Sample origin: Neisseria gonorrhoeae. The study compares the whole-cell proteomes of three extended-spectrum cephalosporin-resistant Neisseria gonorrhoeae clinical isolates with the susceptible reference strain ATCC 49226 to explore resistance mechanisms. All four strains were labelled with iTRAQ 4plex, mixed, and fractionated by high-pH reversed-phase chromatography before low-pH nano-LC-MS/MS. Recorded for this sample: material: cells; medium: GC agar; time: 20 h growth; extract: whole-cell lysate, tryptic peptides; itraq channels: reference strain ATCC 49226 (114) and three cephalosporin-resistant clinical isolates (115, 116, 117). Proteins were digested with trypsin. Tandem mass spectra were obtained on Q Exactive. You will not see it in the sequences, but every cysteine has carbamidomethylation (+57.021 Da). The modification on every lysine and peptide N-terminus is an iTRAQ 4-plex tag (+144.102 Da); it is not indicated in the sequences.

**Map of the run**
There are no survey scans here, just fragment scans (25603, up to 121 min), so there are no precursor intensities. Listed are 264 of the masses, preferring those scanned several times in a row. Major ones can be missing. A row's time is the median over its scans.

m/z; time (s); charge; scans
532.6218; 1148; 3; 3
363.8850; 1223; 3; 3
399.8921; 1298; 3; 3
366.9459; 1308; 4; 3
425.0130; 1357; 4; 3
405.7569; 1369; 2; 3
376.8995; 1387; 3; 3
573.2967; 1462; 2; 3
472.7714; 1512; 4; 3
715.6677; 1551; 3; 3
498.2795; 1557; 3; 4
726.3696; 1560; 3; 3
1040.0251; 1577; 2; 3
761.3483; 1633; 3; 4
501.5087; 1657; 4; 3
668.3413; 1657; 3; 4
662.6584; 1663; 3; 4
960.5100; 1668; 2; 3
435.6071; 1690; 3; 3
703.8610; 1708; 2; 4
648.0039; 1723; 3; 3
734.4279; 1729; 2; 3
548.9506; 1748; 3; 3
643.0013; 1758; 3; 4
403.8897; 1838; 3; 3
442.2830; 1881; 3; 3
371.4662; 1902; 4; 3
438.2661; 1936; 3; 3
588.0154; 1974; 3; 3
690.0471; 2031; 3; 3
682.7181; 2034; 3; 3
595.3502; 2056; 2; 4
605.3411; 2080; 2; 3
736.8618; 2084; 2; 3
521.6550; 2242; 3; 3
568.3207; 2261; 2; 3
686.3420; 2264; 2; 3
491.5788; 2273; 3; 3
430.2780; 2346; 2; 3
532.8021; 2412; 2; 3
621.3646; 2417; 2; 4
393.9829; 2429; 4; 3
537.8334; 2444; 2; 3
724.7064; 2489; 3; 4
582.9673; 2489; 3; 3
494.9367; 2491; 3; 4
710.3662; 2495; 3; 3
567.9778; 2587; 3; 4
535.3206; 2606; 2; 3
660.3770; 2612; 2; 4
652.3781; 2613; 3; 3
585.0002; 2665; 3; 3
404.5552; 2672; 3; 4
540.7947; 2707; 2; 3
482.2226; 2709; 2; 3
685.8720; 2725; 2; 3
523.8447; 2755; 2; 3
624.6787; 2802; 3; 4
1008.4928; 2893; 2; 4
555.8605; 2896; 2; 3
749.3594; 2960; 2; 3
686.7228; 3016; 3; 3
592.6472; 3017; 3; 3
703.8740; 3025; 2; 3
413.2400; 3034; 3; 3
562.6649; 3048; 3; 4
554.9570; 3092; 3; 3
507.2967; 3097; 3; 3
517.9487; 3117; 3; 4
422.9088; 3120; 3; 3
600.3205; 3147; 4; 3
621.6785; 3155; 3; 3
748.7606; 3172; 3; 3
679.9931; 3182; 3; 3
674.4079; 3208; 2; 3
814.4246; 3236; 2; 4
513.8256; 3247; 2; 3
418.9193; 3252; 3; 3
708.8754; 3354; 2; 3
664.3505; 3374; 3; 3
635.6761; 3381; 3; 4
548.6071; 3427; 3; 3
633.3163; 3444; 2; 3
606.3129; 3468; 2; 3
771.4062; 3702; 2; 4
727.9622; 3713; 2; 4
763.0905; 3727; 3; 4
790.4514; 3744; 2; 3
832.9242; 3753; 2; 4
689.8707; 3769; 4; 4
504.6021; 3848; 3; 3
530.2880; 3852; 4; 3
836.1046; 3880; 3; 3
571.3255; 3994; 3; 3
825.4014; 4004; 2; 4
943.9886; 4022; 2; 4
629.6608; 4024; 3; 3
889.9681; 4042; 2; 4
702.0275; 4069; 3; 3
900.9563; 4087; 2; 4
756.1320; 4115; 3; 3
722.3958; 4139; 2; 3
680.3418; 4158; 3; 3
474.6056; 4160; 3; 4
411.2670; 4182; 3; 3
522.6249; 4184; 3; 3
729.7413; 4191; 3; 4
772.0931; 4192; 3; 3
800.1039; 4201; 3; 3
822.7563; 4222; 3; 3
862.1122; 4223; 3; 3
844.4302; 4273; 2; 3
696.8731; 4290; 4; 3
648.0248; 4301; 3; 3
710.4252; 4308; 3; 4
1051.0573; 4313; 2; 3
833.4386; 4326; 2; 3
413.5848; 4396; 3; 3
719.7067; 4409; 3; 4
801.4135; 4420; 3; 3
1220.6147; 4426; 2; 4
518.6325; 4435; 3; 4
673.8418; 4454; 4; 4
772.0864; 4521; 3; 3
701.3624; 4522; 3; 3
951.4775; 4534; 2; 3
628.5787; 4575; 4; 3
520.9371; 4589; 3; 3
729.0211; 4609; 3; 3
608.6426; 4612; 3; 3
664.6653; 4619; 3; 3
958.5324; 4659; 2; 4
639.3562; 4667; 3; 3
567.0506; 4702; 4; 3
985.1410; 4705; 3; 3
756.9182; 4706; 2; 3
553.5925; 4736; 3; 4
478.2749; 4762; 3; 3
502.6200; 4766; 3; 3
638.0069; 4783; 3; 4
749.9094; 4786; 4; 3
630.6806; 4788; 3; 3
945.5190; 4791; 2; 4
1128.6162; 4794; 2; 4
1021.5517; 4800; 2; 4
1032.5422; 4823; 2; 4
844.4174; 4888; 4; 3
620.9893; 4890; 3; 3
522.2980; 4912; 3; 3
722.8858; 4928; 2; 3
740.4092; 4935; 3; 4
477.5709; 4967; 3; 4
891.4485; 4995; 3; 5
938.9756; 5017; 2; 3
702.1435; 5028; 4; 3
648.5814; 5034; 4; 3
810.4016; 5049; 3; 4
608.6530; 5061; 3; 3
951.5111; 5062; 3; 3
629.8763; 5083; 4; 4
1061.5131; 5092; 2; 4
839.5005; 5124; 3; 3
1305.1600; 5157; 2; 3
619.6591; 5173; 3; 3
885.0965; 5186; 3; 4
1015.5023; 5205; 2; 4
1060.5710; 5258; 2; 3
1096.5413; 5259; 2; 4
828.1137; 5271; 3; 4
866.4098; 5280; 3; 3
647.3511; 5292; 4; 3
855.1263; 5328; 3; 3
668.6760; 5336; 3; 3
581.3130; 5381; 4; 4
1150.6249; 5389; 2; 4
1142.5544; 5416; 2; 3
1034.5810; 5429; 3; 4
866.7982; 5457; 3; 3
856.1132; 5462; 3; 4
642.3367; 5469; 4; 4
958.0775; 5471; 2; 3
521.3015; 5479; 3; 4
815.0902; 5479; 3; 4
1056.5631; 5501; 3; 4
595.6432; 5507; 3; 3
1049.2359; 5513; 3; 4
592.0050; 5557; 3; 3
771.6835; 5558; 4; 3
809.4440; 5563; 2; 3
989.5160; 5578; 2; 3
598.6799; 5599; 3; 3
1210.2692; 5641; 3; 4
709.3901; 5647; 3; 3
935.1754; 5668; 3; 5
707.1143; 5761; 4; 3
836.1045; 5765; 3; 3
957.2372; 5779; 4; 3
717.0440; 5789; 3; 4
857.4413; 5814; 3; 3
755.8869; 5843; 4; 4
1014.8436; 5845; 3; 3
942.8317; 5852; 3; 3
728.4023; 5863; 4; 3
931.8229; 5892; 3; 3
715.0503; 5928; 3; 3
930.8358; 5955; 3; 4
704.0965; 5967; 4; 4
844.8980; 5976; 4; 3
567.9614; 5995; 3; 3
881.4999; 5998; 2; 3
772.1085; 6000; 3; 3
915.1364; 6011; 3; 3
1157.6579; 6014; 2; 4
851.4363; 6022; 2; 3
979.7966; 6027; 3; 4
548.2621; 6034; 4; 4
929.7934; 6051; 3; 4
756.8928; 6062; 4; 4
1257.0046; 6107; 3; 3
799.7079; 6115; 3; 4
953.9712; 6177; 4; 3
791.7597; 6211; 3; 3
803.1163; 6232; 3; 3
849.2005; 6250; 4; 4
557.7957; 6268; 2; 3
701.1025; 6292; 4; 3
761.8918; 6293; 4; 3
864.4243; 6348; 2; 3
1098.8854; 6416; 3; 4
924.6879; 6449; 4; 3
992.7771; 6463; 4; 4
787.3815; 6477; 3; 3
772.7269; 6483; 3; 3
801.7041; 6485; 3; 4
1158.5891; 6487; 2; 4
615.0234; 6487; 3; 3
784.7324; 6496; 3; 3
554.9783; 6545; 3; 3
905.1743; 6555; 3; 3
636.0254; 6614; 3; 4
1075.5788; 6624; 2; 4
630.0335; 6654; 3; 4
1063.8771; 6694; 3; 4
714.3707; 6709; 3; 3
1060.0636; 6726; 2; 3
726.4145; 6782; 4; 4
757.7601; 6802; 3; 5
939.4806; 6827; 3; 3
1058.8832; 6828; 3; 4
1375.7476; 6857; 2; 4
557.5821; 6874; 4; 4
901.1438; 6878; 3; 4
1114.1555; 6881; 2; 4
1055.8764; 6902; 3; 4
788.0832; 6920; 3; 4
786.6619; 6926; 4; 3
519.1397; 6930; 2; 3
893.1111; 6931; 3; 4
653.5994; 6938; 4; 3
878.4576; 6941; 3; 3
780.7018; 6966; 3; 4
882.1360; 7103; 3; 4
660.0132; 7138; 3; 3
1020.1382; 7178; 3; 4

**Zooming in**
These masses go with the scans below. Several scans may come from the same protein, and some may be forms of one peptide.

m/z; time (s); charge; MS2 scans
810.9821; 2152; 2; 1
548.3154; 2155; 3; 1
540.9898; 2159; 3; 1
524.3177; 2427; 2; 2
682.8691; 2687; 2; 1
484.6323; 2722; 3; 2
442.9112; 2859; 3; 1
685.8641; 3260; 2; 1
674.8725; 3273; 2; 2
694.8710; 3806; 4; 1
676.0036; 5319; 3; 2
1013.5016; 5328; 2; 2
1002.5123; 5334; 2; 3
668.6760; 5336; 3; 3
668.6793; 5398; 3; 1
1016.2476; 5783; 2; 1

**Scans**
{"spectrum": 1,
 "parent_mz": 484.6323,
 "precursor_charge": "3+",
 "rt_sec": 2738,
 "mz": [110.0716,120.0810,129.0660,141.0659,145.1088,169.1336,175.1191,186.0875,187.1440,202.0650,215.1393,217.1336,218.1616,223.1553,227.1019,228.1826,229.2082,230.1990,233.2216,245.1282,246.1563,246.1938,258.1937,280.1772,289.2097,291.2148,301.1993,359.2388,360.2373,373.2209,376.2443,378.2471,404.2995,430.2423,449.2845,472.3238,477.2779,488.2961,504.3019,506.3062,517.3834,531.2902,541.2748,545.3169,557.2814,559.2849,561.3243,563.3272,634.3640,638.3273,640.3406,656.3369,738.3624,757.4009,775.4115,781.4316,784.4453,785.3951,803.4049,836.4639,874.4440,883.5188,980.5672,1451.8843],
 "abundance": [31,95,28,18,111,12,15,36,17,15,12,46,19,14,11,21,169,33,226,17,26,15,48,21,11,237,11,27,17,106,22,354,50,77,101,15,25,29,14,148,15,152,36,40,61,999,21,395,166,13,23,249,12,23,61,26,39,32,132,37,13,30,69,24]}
Sequence: LTITKDNSK
Conf.: confident
Assigned peaks:
- 145.1088: cleaved tag
- 230.1990: a1
- 258.1937: b1
- 291.2148: y1
- 359.2388: b2
- 360.2373: y2-H2O
- 378.2471: y2
- 472.3238: b3
- 980.5672: y6
- 1451.8843: precursor

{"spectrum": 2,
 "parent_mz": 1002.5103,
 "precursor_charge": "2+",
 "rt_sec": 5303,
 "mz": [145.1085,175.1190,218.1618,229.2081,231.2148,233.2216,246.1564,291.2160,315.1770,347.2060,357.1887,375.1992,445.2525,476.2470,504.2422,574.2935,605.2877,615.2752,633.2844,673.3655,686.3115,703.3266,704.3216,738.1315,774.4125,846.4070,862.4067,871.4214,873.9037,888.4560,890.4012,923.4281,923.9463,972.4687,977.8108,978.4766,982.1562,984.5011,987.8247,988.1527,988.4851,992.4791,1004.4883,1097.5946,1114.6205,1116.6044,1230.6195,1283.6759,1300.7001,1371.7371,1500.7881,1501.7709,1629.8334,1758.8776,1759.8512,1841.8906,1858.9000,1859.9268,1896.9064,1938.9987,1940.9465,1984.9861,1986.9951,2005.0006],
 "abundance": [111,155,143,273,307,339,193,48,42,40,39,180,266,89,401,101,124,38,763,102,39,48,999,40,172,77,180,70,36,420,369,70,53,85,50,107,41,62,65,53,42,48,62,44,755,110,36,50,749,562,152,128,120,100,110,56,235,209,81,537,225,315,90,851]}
Sequence: TEEEAWLLNTVEAQAR
Conf.: confident
Assigned peaks:
- 145.1085: cleaved tag
- 175.1190: y1
- 218.1618: a1
- 246.1564: b1
- 347.2060: a2
- 357.1887: b2-H2O
- 375.1992: b2
- 445.2525: y4
- 476.2470: a3
- 504.2422: b3
- 574.2935: y5
- 605.2877: a4
- 615.2752: b4-H2O
- 633.2844: b4
- 673.3655: y6
- 686.3115: b5-H2O
- 704.3216: b5
- 774.4125: y7
- 862.4067: a6
- 871.4214: y8-NH3
- 888.4560: y8
- 890.4012: b6
- 984.5011: y9-NH3
- 1097.5946: y10-NH3
- 1114.6205: y10
- 1230.6195: b9
- 1283.6759: y11-NH3
- 1300.7001: y11
- 1371.7371: y12
- 1500.7881: y13
- 1629.8334: y14
- 1758.8776: b14

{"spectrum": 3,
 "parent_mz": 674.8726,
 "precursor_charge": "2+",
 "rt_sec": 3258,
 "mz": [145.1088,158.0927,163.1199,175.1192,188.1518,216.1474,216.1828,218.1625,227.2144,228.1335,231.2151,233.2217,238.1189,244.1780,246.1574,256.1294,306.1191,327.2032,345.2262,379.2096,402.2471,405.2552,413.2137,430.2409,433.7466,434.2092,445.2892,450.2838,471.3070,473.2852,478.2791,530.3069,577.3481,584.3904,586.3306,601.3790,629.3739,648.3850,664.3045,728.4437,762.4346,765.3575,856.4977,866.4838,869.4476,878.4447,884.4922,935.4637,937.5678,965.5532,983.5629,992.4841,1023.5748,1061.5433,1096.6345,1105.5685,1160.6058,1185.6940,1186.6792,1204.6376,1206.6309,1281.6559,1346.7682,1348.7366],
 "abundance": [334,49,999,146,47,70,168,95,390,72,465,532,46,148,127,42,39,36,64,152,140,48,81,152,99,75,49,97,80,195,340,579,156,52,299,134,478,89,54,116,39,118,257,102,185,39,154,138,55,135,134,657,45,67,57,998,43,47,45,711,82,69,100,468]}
Sequence: VLGGLTTEQMR
Conf.: confident
Assigned peaks:
- 145.1088: cleaved tag
- 158.0927: y1-NH3
- 175.1192: y1
- 216.1828: a1
- 228.1335: internal LGG
- 244.1780: b1
- 471.3070: b4
- 584.3904: b5
- 664.3045: y5
- 765.3575: y6
- 878.4447: y7
- 935.4637: y8
- 992.4841: y9
- 1105.5685: y10
- 1348.7366: precursor

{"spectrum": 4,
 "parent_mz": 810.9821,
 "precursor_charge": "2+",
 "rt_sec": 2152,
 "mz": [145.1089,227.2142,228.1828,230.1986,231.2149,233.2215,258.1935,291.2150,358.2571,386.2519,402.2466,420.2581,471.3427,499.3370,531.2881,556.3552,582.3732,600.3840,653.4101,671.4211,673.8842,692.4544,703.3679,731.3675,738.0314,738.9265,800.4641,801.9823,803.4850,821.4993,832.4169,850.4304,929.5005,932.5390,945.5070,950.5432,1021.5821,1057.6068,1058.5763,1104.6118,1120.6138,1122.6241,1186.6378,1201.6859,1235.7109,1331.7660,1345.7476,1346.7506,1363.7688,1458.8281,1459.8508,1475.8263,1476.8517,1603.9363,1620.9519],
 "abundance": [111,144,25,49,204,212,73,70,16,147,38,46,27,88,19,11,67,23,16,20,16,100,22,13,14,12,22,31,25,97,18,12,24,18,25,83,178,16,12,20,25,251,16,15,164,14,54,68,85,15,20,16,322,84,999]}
Sequence: LQLTAEEKEK
Conf.: confident
Assigned peaks:
- 145.1089: cleaved tag
- 230.1986: a1
- 258.1935: b1
- 291.2150: y1
- 358.2571: a2
- 386.2519: b2
- 402.2466: y2-H2O
- 420.2581: y2
- 471.3427: a3
- 499.3370: b3
- 531.2881: internal EEK
- 582.3732: b4-H2O
- 600.3840: b4
- 653.4101: b5-H2O
- 671.4211: b5
- 692.4544: y3
- 800.4641: b6
- 801.9823: precursor-H2O++
- 803.4850: y4-H2O
- 821.4993: y4
- 929.5005: b7
- 950.5432: y5
- 1021.5821: y6
- 1104.6118: y7-H2O
- 1122.6241: y7
- 1235.7109: y8
- 1345.7476: y9-H2O
- 1346.7506: y9-NH3
- 1363.7688: y9
- 1620.9519: precursor

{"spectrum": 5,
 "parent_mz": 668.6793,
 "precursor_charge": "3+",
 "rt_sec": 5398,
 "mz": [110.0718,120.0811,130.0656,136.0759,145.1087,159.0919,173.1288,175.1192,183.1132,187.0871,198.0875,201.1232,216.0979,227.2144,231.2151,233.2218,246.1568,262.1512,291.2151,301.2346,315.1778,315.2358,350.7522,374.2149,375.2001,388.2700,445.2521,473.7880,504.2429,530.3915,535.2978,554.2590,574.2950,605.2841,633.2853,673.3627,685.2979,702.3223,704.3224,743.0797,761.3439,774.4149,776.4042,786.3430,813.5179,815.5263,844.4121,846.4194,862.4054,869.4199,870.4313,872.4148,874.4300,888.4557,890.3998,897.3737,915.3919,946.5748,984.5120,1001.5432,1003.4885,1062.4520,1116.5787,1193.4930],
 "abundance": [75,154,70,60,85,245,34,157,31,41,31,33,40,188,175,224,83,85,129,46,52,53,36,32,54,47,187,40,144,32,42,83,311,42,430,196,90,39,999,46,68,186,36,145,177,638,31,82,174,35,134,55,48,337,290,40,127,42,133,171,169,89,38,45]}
The same neutral mass as scan 2, in a different charge state, but 2 min later. Recurring here: scan 2's b5, b6, y1, y4, y5, y6, y7 and y8.
Sequence: TEEEAWLLNTVEAQAR
Conf.: confident
Assigned peaks:
- 145.1087: cleaved tag
- 159.0919: W immonium
- 173.1288: internal TV-CO
- 175.1192: y1
- 183.1132: internal TV-H2O
- 198.0875: internal NT-H2O
- 201.1232: internal TV
- 216.0979: internal NT
- 246.1568: b1
- 374.2149: y3
- 375.2001: b2
- 445.2521: y4
- 504.2429: b3
- 574.2950: y5
- 633.2853: b4
- 673.3627: y6
- 704.3224: b5
- 774.4149: y7
- 862.4054: a6
- 888.4557: y8
- 890.3998: b6
- 984.5120: y9-NH3
- 1001.5432: y9
- 1003.4885: b7
- 1116.5787: b8

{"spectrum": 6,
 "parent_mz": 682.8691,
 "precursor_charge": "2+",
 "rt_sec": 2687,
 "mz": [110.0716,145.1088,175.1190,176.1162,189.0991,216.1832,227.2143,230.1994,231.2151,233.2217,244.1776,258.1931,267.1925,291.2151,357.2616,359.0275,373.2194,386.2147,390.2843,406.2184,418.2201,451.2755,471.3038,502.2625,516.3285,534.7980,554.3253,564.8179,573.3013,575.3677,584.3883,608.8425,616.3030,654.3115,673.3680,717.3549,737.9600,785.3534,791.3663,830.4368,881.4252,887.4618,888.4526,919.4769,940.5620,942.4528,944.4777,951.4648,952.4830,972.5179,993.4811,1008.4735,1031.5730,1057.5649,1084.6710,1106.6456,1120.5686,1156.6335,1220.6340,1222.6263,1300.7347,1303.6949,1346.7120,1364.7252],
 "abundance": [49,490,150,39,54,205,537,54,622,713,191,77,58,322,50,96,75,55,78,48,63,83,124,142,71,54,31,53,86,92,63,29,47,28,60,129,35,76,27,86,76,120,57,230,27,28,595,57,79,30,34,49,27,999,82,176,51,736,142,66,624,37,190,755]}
Relative to scan 3, the neutral mass is about 15.99 Da heavier. Recurring here: that scan's b1, b4, b5 and y1. Shifted by that mass: scan 3's y8 to 951.4648, y9 to 1008.4735.
Sequence: VLGGLTTEQM(+15.99)R
Conf.: fairly confident
Assigned peaks:
- 145.1088: cleaved tag
- 175.1190: y1
- 216.1832: a1
- 244.1776: b1
- 357.2616: b2
- 386.2147: y3-CH4SO
- 471.3038: b4
- 584.3883: b5
- 616.3030: y5-CH4SO
- 717.3549: y6-CH4SO
- 830.4368: y7-CH4SO
- 887.4618: y8-CH4SO
- 944.4777: y9-CH4SO
- 951.4648: y8
- 1008.4735: y9
- 1057.5649: y10-CH4SO
- 1364.7252: precursor

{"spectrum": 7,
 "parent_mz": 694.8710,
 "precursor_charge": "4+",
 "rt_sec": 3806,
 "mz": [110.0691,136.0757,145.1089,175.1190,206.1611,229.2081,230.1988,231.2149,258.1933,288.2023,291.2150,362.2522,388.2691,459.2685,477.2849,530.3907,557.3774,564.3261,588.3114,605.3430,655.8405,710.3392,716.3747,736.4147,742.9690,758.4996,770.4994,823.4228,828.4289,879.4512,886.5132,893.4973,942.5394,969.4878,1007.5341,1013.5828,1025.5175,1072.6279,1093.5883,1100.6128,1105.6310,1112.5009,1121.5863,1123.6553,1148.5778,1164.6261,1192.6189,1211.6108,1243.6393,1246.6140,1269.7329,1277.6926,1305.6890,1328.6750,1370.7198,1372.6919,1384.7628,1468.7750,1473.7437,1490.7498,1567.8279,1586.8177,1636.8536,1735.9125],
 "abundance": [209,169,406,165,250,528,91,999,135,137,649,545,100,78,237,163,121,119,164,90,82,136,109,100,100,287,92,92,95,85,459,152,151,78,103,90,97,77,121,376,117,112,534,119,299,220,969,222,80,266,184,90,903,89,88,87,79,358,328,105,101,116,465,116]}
Sequence: KIPGSDVDLGNSHATM(+15.99)LTASWK
Conf.: fairly confident
Assigned peaks:
- 110.0691: H immonium
- 145.1089: cleaved tag
- 291.2150: y1
- 477.2849: y2
- 530.3907: b2
- 564.3261: y3
- 736.4147: y5
- 886.5132: b6
- 1072.6279: a8
- 1100.6128: b8
- 1243.6393: b21++
- 1305.6890: y10
- 1384.7628: b11

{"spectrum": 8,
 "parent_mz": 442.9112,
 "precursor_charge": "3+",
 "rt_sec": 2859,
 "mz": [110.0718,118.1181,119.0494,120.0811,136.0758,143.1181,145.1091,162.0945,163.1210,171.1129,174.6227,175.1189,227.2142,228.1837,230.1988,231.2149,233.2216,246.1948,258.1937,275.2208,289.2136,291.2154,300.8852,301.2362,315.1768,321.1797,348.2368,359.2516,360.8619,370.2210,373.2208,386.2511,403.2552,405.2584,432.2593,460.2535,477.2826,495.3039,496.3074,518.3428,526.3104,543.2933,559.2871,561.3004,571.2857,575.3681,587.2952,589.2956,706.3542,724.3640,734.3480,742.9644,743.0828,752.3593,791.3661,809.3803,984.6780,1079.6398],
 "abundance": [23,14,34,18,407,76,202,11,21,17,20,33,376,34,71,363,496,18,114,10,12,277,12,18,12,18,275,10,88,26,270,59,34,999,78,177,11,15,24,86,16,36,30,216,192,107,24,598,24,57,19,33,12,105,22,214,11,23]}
Sequence: LDSEYGLGGK
Conf.: confident
Assigned peaks:
- 136.0758: Y immonium
- 143.1181: internal GL-CO
- 145.1091: cleaved tag
- 171.1129: internal GL
- 174.6227: y2++
- 230.1988: a1
- 258.1937: b1
- 291.2154: y1
- 348.2368: y2
- 373.2208: b2
- 405.2584: y3
- 432.2593: a3
- 460.2535: b3
- 518.3428: y4
- 561.3004: a4
- 571.2857: b4-H2O
- 575.3681: y5
- 589.2956: b4
- 724.3640: a5
- 734.3480: b5-H2O
- 752.3593: b5
- 791.3661: b6-H2O
- 809.3803: b6

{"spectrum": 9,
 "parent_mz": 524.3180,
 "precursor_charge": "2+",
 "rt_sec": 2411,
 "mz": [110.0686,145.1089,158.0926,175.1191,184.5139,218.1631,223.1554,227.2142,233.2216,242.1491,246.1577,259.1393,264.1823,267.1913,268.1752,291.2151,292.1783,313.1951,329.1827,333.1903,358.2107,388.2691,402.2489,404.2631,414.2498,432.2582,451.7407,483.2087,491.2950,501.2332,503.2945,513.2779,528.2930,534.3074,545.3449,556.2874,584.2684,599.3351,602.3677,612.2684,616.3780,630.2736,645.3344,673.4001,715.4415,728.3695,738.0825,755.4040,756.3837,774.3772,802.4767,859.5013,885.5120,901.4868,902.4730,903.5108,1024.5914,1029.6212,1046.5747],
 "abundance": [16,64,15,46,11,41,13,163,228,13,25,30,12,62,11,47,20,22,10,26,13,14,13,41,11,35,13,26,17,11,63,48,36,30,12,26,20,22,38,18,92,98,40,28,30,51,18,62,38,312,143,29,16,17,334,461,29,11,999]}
Sequence: TSVLGAVTR
Conf.: confident
Assigned peaks:
- 145.1089: cleaved tag
- 158.0926: y1-NH3
- 175.1191: y1
- 218.1631: a1
- 246.1577: b1
- 259.1393: y2-NH3
- 333.1903: b2
- 358.2107: y3-NH3
- 404.2631: a3
- 414.2498: b3-H2O
- 432.2582: b3
- 503.2945: y5
- 545.3449: b4
- 602.3677: b5
- 616.3780: y6
- 673.4001: b6
- 715.4415: y7
- 802.4767: y8

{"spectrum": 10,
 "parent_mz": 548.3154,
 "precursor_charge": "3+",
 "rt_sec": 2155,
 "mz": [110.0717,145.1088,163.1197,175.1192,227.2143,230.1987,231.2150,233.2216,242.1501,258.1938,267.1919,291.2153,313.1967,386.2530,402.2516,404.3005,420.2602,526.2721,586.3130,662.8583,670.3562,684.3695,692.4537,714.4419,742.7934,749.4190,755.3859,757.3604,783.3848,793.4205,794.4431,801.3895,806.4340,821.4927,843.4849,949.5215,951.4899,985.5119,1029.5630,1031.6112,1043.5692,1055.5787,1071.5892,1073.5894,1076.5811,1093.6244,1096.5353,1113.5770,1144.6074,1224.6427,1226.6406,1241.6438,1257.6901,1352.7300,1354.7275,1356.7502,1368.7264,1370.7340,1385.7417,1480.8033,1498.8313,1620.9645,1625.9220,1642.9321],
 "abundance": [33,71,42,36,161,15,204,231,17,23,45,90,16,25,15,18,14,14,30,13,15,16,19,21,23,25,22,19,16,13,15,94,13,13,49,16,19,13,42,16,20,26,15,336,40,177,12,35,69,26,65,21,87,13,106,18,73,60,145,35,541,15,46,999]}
Sequence: LQLTAEEKEK with a sodium ion in place of a proton (+21.982 Da) (unlocalised)
Conf.: tentative
Assigned peaks:
- 145.1088: cleaved tag
- 230.1987: a1
- 258.1938: b1
- 291.2153: y1
- 386.2530: b2
- 402.2516: y2-H2O
- 420.2602: y2
- 684.3695: y9-H2O++
- 692.4537: y3
- 821.4927: y4
- 951.4899: b7
- 1043.5692: y6
- 1144.6074: y7
- 1257.6901: y8
- 1352.7300: b9
- 1368.7264: y9-NH3
- 1385.7417: y9
- 1642.9321: precursor

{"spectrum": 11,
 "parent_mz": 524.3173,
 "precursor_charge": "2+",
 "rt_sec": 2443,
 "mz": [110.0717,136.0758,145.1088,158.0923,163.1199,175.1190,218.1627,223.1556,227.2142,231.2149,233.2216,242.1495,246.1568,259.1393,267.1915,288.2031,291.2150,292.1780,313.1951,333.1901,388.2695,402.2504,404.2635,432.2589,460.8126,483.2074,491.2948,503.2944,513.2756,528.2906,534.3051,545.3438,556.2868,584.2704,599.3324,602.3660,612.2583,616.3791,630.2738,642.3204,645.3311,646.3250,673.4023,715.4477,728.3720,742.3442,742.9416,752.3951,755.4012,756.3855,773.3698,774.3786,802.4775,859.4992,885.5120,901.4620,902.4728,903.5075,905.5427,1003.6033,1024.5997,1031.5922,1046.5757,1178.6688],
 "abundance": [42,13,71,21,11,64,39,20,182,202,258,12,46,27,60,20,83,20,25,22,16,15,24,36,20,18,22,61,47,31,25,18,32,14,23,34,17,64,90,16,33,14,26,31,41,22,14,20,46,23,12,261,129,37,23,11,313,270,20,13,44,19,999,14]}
The same precursor as scan 9. The peaks in common include scan 9's b4, b5, b6, y1, y5, y6, y7 and y8.
Sequence: TSVLGAVTR
Conf.: fairly confident
Assigned peaks:
- 145.1088: cleaved tag
- 158.0923: y1-NH3
- 175.1190: y1
- 218.1627: a1
- 246.1568: b1
- 259.1393: y2-NH3
- 333.1901: b2
- 404.2635: a3
- 432.2589: b3
- 503.2944: y5
- 545.3438: b4
- 602.3660: b5
- 616.3791: y6
- 673.4023: b6
- 715.4477: y7
- 802.4775: y8

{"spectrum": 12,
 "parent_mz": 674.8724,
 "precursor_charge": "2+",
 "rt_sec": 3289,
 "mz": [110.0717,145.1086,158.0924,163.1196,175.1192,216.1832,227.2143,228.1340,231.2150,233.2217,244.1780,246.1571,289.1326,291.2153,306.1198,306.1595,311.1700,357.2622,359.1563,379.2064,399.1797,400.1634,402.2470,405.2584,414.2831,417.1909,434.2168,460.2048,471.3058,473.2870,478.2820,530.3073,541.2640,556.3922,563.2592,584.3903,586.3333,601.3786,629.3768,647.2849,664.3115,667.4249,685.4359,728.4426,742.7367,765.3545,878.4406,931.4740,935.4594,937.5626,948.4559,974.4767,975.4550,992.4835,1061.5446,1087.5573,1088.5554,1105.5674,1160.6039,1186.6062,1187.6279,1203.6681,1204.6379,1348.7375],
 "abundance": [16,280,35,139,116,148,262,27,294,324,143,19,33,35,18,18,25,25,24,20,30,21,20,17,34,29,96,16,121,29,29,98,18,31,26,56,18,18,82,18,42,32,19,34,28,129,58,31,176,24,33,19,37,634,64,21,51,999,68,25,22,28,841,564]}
Same precursor as scan 3. Recurring here: that scan's b5, y1, y5, y6, y7, y8, y9 and y10.
Sequence: VLGGLTTEQMR
Conf.: confident
Assigned peaks:
- 145.1086: cleaved tag
- 158.0924: y1-NH3
- 175.1192: y1
- 216.1832: a1
- 228.1340: internal LGG
- 244.1780: b1
- 289.1326: y2-NH3
- 306.1595: y2
- 357.2622: b2
- 359.1563: internal TEQ
- 414.2831: b3
- 417.1909: y3-NH3
- 434.2168: y3
- 460.2048: internal TTEQ
- 471.3058: b4
- 556.3922: a5
- 563.2592: y4
- 584.3903: b5
- 647.2849: y5-NH3
- 664.3115: y5
- 667.4249: b6-H2O
- 685.4359: b6
- 765.3545: y6
- 878.4406: y7
- 935.4594: y8
- 974.4767: y9-H2O
- 975.4550: y9-NH3
- 992.4835: y9
- 1087.5573: y10-H2O
- 1105.5674: y10
- 1348.7375: precursor

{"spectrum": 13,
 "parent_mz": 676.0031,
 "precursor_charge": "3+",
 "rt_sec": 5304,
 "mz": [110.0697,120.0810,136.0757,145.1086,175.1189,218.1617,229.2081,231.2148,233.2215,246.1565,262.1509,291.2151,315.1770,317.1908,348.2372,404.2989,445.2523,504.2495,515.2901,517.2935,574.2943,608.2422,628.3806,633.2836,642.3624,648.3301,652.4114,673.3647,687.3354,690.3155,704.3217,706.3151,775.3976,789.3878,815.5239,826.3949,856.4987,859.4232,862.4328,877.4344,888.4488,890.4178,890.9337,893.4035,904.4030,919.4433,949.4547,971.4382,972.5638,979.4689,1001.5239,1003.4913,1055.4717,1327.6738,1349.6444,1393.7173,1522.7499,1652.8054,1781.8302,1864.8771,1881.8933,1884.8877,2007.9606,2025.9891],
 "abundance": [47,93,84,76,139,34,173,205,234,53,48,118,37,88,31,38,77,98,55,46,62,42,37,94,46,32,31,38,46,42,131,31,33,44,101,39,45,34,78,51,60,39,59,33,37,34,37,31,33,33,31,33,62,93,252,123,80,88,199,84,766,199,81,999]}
Sequence: not identified

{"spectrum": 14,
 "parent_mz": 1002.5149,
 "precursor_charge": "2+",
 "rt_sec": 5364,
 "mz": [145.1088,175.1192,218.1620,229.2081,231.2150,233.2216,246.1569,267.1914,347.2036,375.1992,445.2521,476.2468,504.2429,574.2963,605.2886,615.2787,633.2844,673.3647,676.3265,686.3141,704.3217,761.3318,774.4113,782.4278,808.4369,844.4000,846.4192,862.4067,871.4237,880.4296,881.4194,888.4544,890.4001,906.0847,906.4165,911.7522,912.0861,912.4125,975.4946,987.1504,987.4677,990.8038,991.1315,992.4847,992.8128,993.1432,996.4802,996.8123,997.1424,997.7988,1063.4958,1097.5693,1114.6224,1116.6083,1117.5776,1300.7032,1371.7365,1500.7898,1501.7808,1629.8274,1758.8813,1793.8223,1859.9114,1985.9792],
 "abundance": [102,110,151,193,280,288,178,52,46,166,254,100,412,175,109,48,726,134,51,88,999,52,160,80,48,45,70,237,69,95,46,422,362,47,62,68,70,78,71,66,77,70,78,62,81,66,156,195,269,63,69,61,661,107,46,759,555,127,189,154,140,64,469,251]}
The same neutral mass as scan 5, in a different charge state. Shared peaks include that scan's b5, b6, y1, y4, y5, y6, y7 and y8.
Sequence: TEEEAWLLNTVEAQAR
Conf.: confident
Assigned peaks:
- 145.1088: cleaved tag
- 175.1192: y1
- 218.1620: a1
- 246.1569: b1
- 347.2036: a2
- 375.1992: b2
- 445.2521: y4
- 476.2468: a3
- 504.2429: b3
- 574.2963: y5
- 605.2886: a4
- 615.2787: b4-H2O
- 633.2844: b4
- 673.3647: y6
- 676.3265: a5
- 686.3141: b5-H2O
- 704.3217: b5
- 774.4113: y7
- 862.4067: a6
- 871.4237: y8-NH3
- 888.4544: y8
- 890.4001: b6
- 1114.6224: y10
- 1300.7032: y11
- 1371.7365: y12
- 1500.7898: y13
- 1501.7808: y13 13C
- 1629.8274: y14
- 1758.8813: b14

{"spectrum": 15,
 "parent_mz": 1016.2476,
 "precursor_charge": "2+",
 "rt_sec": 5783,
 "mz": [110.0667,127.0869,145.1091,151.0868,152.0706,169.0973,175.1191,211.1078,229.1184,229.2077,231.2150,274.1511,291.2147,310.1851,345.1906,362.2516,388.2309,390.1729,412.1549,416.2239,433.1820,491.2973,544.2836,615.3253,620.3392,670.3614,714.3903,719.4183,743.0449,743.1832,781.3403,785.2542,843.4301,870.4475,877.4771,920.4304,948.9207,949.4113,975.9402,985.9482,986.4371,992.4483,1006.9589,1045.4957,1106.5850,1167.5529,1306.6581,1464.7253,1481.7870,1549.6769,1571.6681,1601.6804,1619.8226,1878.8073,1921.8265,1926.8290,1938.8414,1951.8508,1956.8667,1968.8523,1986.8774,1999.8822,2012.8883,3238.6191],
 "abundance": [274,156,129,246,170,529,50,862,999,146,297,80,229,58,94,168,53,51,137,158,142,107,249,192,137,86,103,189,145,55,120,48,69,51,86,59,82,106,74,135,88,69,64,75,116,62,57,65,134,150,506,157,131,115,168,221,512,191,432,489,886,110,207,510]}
Sequence: none found

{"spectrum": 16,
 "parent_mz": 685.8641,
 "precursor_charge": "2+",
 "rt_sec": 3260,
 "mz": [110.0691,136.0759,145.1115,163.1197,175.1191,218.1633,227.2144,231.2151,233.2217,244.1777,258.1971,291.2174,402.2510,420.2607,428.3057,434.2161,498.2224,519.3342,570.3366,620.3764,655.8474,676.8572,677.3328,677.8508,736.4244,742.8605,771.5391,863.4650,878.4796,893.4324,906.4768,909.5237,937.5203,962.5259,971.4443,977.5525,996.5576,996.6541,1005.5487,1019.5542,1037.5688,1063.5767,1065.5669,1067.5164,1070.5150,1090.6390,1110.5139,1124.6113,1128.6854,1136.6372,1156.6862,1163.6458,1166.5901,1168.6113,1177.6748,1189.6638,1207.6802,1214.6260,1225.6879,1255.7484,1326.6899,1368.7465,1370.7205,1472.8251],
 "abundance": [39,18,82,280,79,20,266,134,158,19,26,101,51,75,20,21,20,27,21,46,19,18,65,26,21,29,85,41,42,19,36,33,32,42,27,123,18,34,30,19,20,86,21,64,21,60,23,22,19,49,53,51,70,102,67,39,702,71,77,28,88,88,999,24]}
Sequence: VLGGLTTEQMR plus a sodium ion in place of a proton (+21.982 Da), site not determined
Conf.: doubtful
Assigned peaks:
- 175.1191: y1
- 244.1777: b1
- 434.2161: y3
- 676.8572: precursor-H2O++
- 1037.5688: a9
- 1065.5669: b9
- 1110.5139: y10-NH3
- 1370.7205: precursor

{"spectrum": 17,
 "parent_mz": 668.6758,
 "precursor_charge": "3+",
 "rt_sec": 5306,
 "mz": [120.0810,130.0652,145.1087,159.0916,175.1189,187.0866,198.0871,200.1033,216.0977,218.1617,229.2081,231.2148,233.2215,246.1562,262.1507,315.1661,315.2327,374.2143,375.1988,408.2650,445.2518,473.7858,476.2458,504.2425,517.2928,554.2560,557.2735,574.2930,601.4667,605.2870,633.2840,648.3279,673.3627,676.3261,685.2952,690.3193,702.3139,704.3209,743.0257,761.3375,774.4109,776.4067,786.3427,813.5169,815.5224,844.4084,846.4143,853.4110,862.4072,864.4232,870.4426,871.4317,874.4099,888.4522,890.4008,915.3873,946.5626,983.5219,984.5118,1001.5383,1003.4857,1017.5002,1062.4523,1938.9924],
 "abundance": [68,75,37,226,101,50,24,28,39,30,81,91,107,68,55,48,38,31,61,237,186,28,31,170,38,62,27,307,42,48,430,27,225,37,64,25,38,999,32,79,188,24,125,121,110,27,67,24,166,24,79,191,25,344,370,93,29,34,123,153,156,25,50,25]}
The same neutral mass as scan 2, in a different charge state and at about the same time. Recurring here: that scan's b5, b6, y1, y4, y5, y6, y7 and y8.
Sequence: TEEEAWLLNTVEAQAR
Conf.: confident
Assigned peaks:
- 145.1087: cleaved tag
- 159.0916: W immonium
- 175.1189: y1
- 198.0871: internal NT-H2O
- 200.1033: internal AQ
- 216.0977: internal NT
- 218.1617: a1
- 246.1562: b1
- 315.1661: internal NTV
- 374.2143: y3
- 375.1988: b2
- 445.2518: y4
- 476.2458: a3
- 504.2425: b3
- 557.2735: y5-NH3
- 574.2930: y5
- 605.2870: a4
- 633.2840: b4
- 673.3627: y6
- 676.3261: a5
- 704.3209: b5
- 774.4109: y7
- 862.4072: a6
- 870.4426: y8-H2O
- 871.4317: y8-NH3
- 888.4522: y8
- 890.4008: b6
- 983.5219: y9-H2O
- 984.5118: y9-NH3
- 1001.5383: y9
- 1003.4857: b7

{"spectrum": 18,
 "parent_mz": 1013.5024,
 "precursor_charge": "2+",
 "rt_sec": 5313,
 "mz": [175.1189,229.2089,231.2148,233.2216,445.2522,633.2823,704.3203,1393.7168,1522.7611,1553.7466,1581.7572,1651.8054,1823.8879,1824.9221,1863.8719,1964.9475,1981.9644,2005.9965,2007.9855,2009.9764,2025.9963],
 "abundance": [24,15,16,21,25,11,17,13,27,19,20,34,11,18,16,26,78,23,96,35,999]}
Sequence: TEEEAWLLNTVEAQAR with a sodium ion in place of a proton (+21.982 Da); the site is not settled
Conf.: tentative
Assigned peaks:
- 175.1189: y1
- 445.2522: y4
- 633.2823: b4
- 704.3203: b5
- 1393.7168: y12
- 1522.7611: y13
- 1553.7466: a12
- 1581.7572: b12
- 1651.8054: y14
- 2025.9963: precursor

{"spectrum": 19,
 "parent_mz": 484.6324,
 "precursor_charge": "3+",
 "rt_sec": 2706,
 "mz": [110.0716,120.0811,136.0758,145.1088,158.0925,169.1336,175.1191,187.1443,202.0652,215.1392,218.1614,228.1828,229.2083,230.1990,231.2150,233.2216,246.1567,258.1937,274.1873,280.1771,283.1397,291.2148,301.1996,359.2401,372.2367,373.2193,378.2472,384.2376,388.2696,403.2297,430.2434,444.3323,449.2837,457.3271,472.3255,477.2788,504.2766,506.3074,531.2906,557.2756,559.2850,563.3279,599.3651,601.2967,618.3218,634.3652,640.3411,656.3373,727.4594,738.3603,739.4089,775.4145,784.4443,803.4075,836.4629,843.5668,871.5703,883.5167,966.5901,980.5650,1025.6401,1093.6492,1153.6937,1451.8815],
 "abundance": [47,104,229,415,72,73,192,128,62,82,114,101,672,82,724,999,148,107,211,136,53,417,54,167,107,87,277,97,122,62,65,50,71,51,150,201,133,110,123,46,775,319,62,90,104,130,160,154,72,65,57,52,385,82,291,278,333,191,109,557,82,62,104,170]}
The same precursor as scan 1. The peaks in common include scan 1's b1, b2, b3, y1, y2 and y6.
Sequence: LTITKDNSK
Conf.: fairly confident
Assigned peaks:
- 145.1088: cleaved tag
- 230.1990: a1
- 258.1937: b1
- 274.1873: y1-NH3
- 291.2148: y1
- 359.2401: b2
- 378.2472: y2
- 444.3323: a3
- 472.3255: b3
- 980.5650: y6
- 1093.6492: y7
- 1451.8815: precursor

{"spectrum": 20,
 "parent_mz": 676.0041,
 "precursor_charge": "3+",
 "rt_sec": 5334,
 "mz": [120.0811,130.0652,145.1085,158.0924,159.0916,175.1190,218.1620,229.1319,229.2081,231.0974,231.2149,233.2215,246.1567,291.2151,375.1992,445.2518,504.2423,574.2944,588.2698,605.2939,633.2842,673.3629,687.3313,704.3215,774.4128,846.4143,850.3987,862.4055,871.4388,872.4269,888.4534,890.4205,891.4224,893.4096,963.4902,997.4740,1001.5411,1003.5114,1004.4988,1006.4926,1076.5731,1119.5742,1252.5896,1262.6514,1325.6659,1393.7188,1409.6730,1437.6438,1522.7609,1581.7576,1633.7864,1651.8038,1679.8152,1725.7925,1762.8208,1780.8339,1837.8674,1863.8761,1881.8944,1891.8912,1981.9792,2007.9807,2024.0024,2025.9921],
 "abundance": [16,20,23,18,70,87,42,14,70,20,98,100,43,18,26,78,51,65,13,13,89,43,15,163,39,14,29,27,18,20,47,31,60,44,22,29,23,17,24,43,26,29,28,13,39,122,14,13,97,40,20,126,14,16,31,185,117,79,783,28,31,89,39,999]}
Sequence: no confident match

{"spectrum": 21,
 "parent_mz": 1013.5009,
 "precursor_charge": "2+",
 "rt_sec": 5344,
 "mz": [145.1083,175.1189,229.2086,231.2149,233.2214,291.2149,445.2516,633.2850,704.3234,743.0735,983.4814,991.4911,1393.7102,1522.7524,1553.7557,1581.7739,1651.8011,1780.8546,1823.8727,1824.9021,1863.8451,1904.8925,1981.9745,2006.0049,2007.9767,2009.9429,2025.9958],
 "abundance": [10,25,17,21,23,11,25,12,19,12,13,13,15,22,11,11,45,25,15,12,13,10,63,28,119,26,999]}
Sequence: unknown

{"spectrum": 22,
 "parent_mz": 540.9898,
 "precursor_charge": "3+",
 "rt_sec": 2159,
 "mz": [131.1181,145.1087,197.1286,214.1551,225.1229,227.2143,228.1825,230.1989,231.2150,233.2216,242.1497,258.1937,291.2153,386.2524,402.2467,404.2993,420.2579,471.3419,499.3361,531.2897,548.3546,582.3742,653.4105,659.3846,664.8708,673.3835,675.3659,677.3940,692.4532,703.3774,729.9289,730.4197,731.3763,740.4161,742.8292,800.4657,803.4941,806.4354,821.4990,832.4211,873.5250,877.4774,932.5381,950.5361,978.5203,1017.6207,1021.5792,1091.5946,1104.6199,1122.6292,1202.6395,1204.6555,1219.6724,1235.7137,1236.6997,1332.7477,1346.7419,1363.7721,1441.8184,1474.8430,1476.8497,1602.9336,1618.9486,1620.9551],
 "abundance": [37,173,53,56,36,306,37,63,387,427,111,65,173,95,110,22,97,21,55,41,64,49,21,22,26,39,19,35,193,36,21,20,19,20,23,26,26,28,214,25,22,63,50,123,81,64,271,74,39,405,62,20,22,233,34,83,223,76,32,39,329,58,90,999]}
Same neutral mass as scan 4, in a different charge state and at about the same time. The peaks in common include that scan's y2, y3, y4, y5, y6, y7, y8 and y9.
Sequence: LQLTAEEKEK
Conf.: confident
Assigned peaks:
- 145.1087: cleaved tag
- 230.1989: a1
- 258.1937: b1
- 291.2153: y1
- 386.2524: b2
- 402.2467: y2-H2O
- 420.2579: y2
- 471.3419: a3
- 499.3361: b3
- 531.2897: internal EEK
- 582.3742: b4-H2O
- 653.4105: b5-H2O
- 673.3835: y9-H2O++
- 692.4532: y3
- 800.4657: b6
- 803.4941: y4-H2O
- 821.4990: y4
- 932.5381: y5-H2O
- 950.5361: y5
- 1021.5792: y6
- 1104.6199: y7-H2O
- 1122.6292: y7
- 1235.7137: y8
- 1346.7419: y9-NH3
- 1363.7721: y9
- 1620.9551: precursor

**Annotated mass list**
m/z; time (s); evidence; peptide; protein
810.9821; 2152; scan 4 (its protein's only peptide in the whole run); LQLTAEEKEK; gatC (rests on one peptide)
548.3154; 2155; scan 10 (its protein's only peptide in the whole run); LQLTAEEKEK and a sodium ion in place of a proton (+21.982 Da), position not fixed by the fragments (only a guess); gatC, if the peptide is right (rests on one peptide)
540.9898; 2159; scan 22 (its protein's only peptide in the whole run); LQLTAEEKEK; gatC (rests on one peptide)
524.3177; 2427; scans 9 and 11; TSVLGAVTR; Translocation and assembly module subunit TamA (A0AB74EAY5)
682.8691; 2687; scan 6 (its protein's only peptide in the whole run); VLGGLTTEQM(+15.99)R; Pseudouridine synthase (A0AAX2TSI4) (rests on one peptide)
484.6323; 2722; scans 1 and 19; LTITKDNSK; -
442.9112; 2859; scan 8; LDSEYGLGGK; Translocation and assembly module subunit TamA (A0AB74EAY5)
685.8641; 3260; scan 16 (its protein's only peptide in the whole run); VLGGLTTEQMR with a sodium ion in place of a proton (+21.982 Da) (unlocalised) (only a guess); Pseudouridine synthase (A0AAX2TSI4), if the peptide is right (rests on one peptide)
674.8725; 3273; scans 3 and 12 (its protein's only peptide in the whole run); VLGGLTTEQMR; Pseudouridine synthase (A0AAX2TSI4) (rests on one peptide)
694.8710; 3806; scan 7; KIPGSDVDLGNSHATM(+15.99)LTASWK; Translocation and assembly module subunit TamA (A0AB74EAY5)
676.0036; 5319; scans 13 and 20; not assigned; -
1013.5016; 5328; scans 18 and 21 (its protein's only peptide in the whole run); TEEEAWLLNTVEAQAR with a sodium ion in place of a proton (+21.982 Da); the site is not settled (only a guess); htpX, if the peptide is right (rests on one peptide)
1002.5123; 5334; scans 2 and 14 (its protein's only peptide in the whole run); TEEEAWLLNTVEAQAR; htpX (rests on one peptide)
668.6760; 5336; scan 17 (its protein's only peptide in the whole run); TEEEAWLLNTVEAQAR; htpX (rests on one peptide)
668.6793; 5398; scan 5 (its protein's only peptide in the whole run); TEEEAWLLNTVEAQAR; htpX (rests on one peptide)
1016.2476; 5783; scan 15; not assigned; -

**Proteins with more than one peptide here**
- Scans 7, 8, 9 and 11: 3 peptides of Translocation and assembly module subunit TamA (WHOF_01212, A0AB74EAY5). These scans cover residues 206-214, 333-342 and 431-452 of its 635 residues.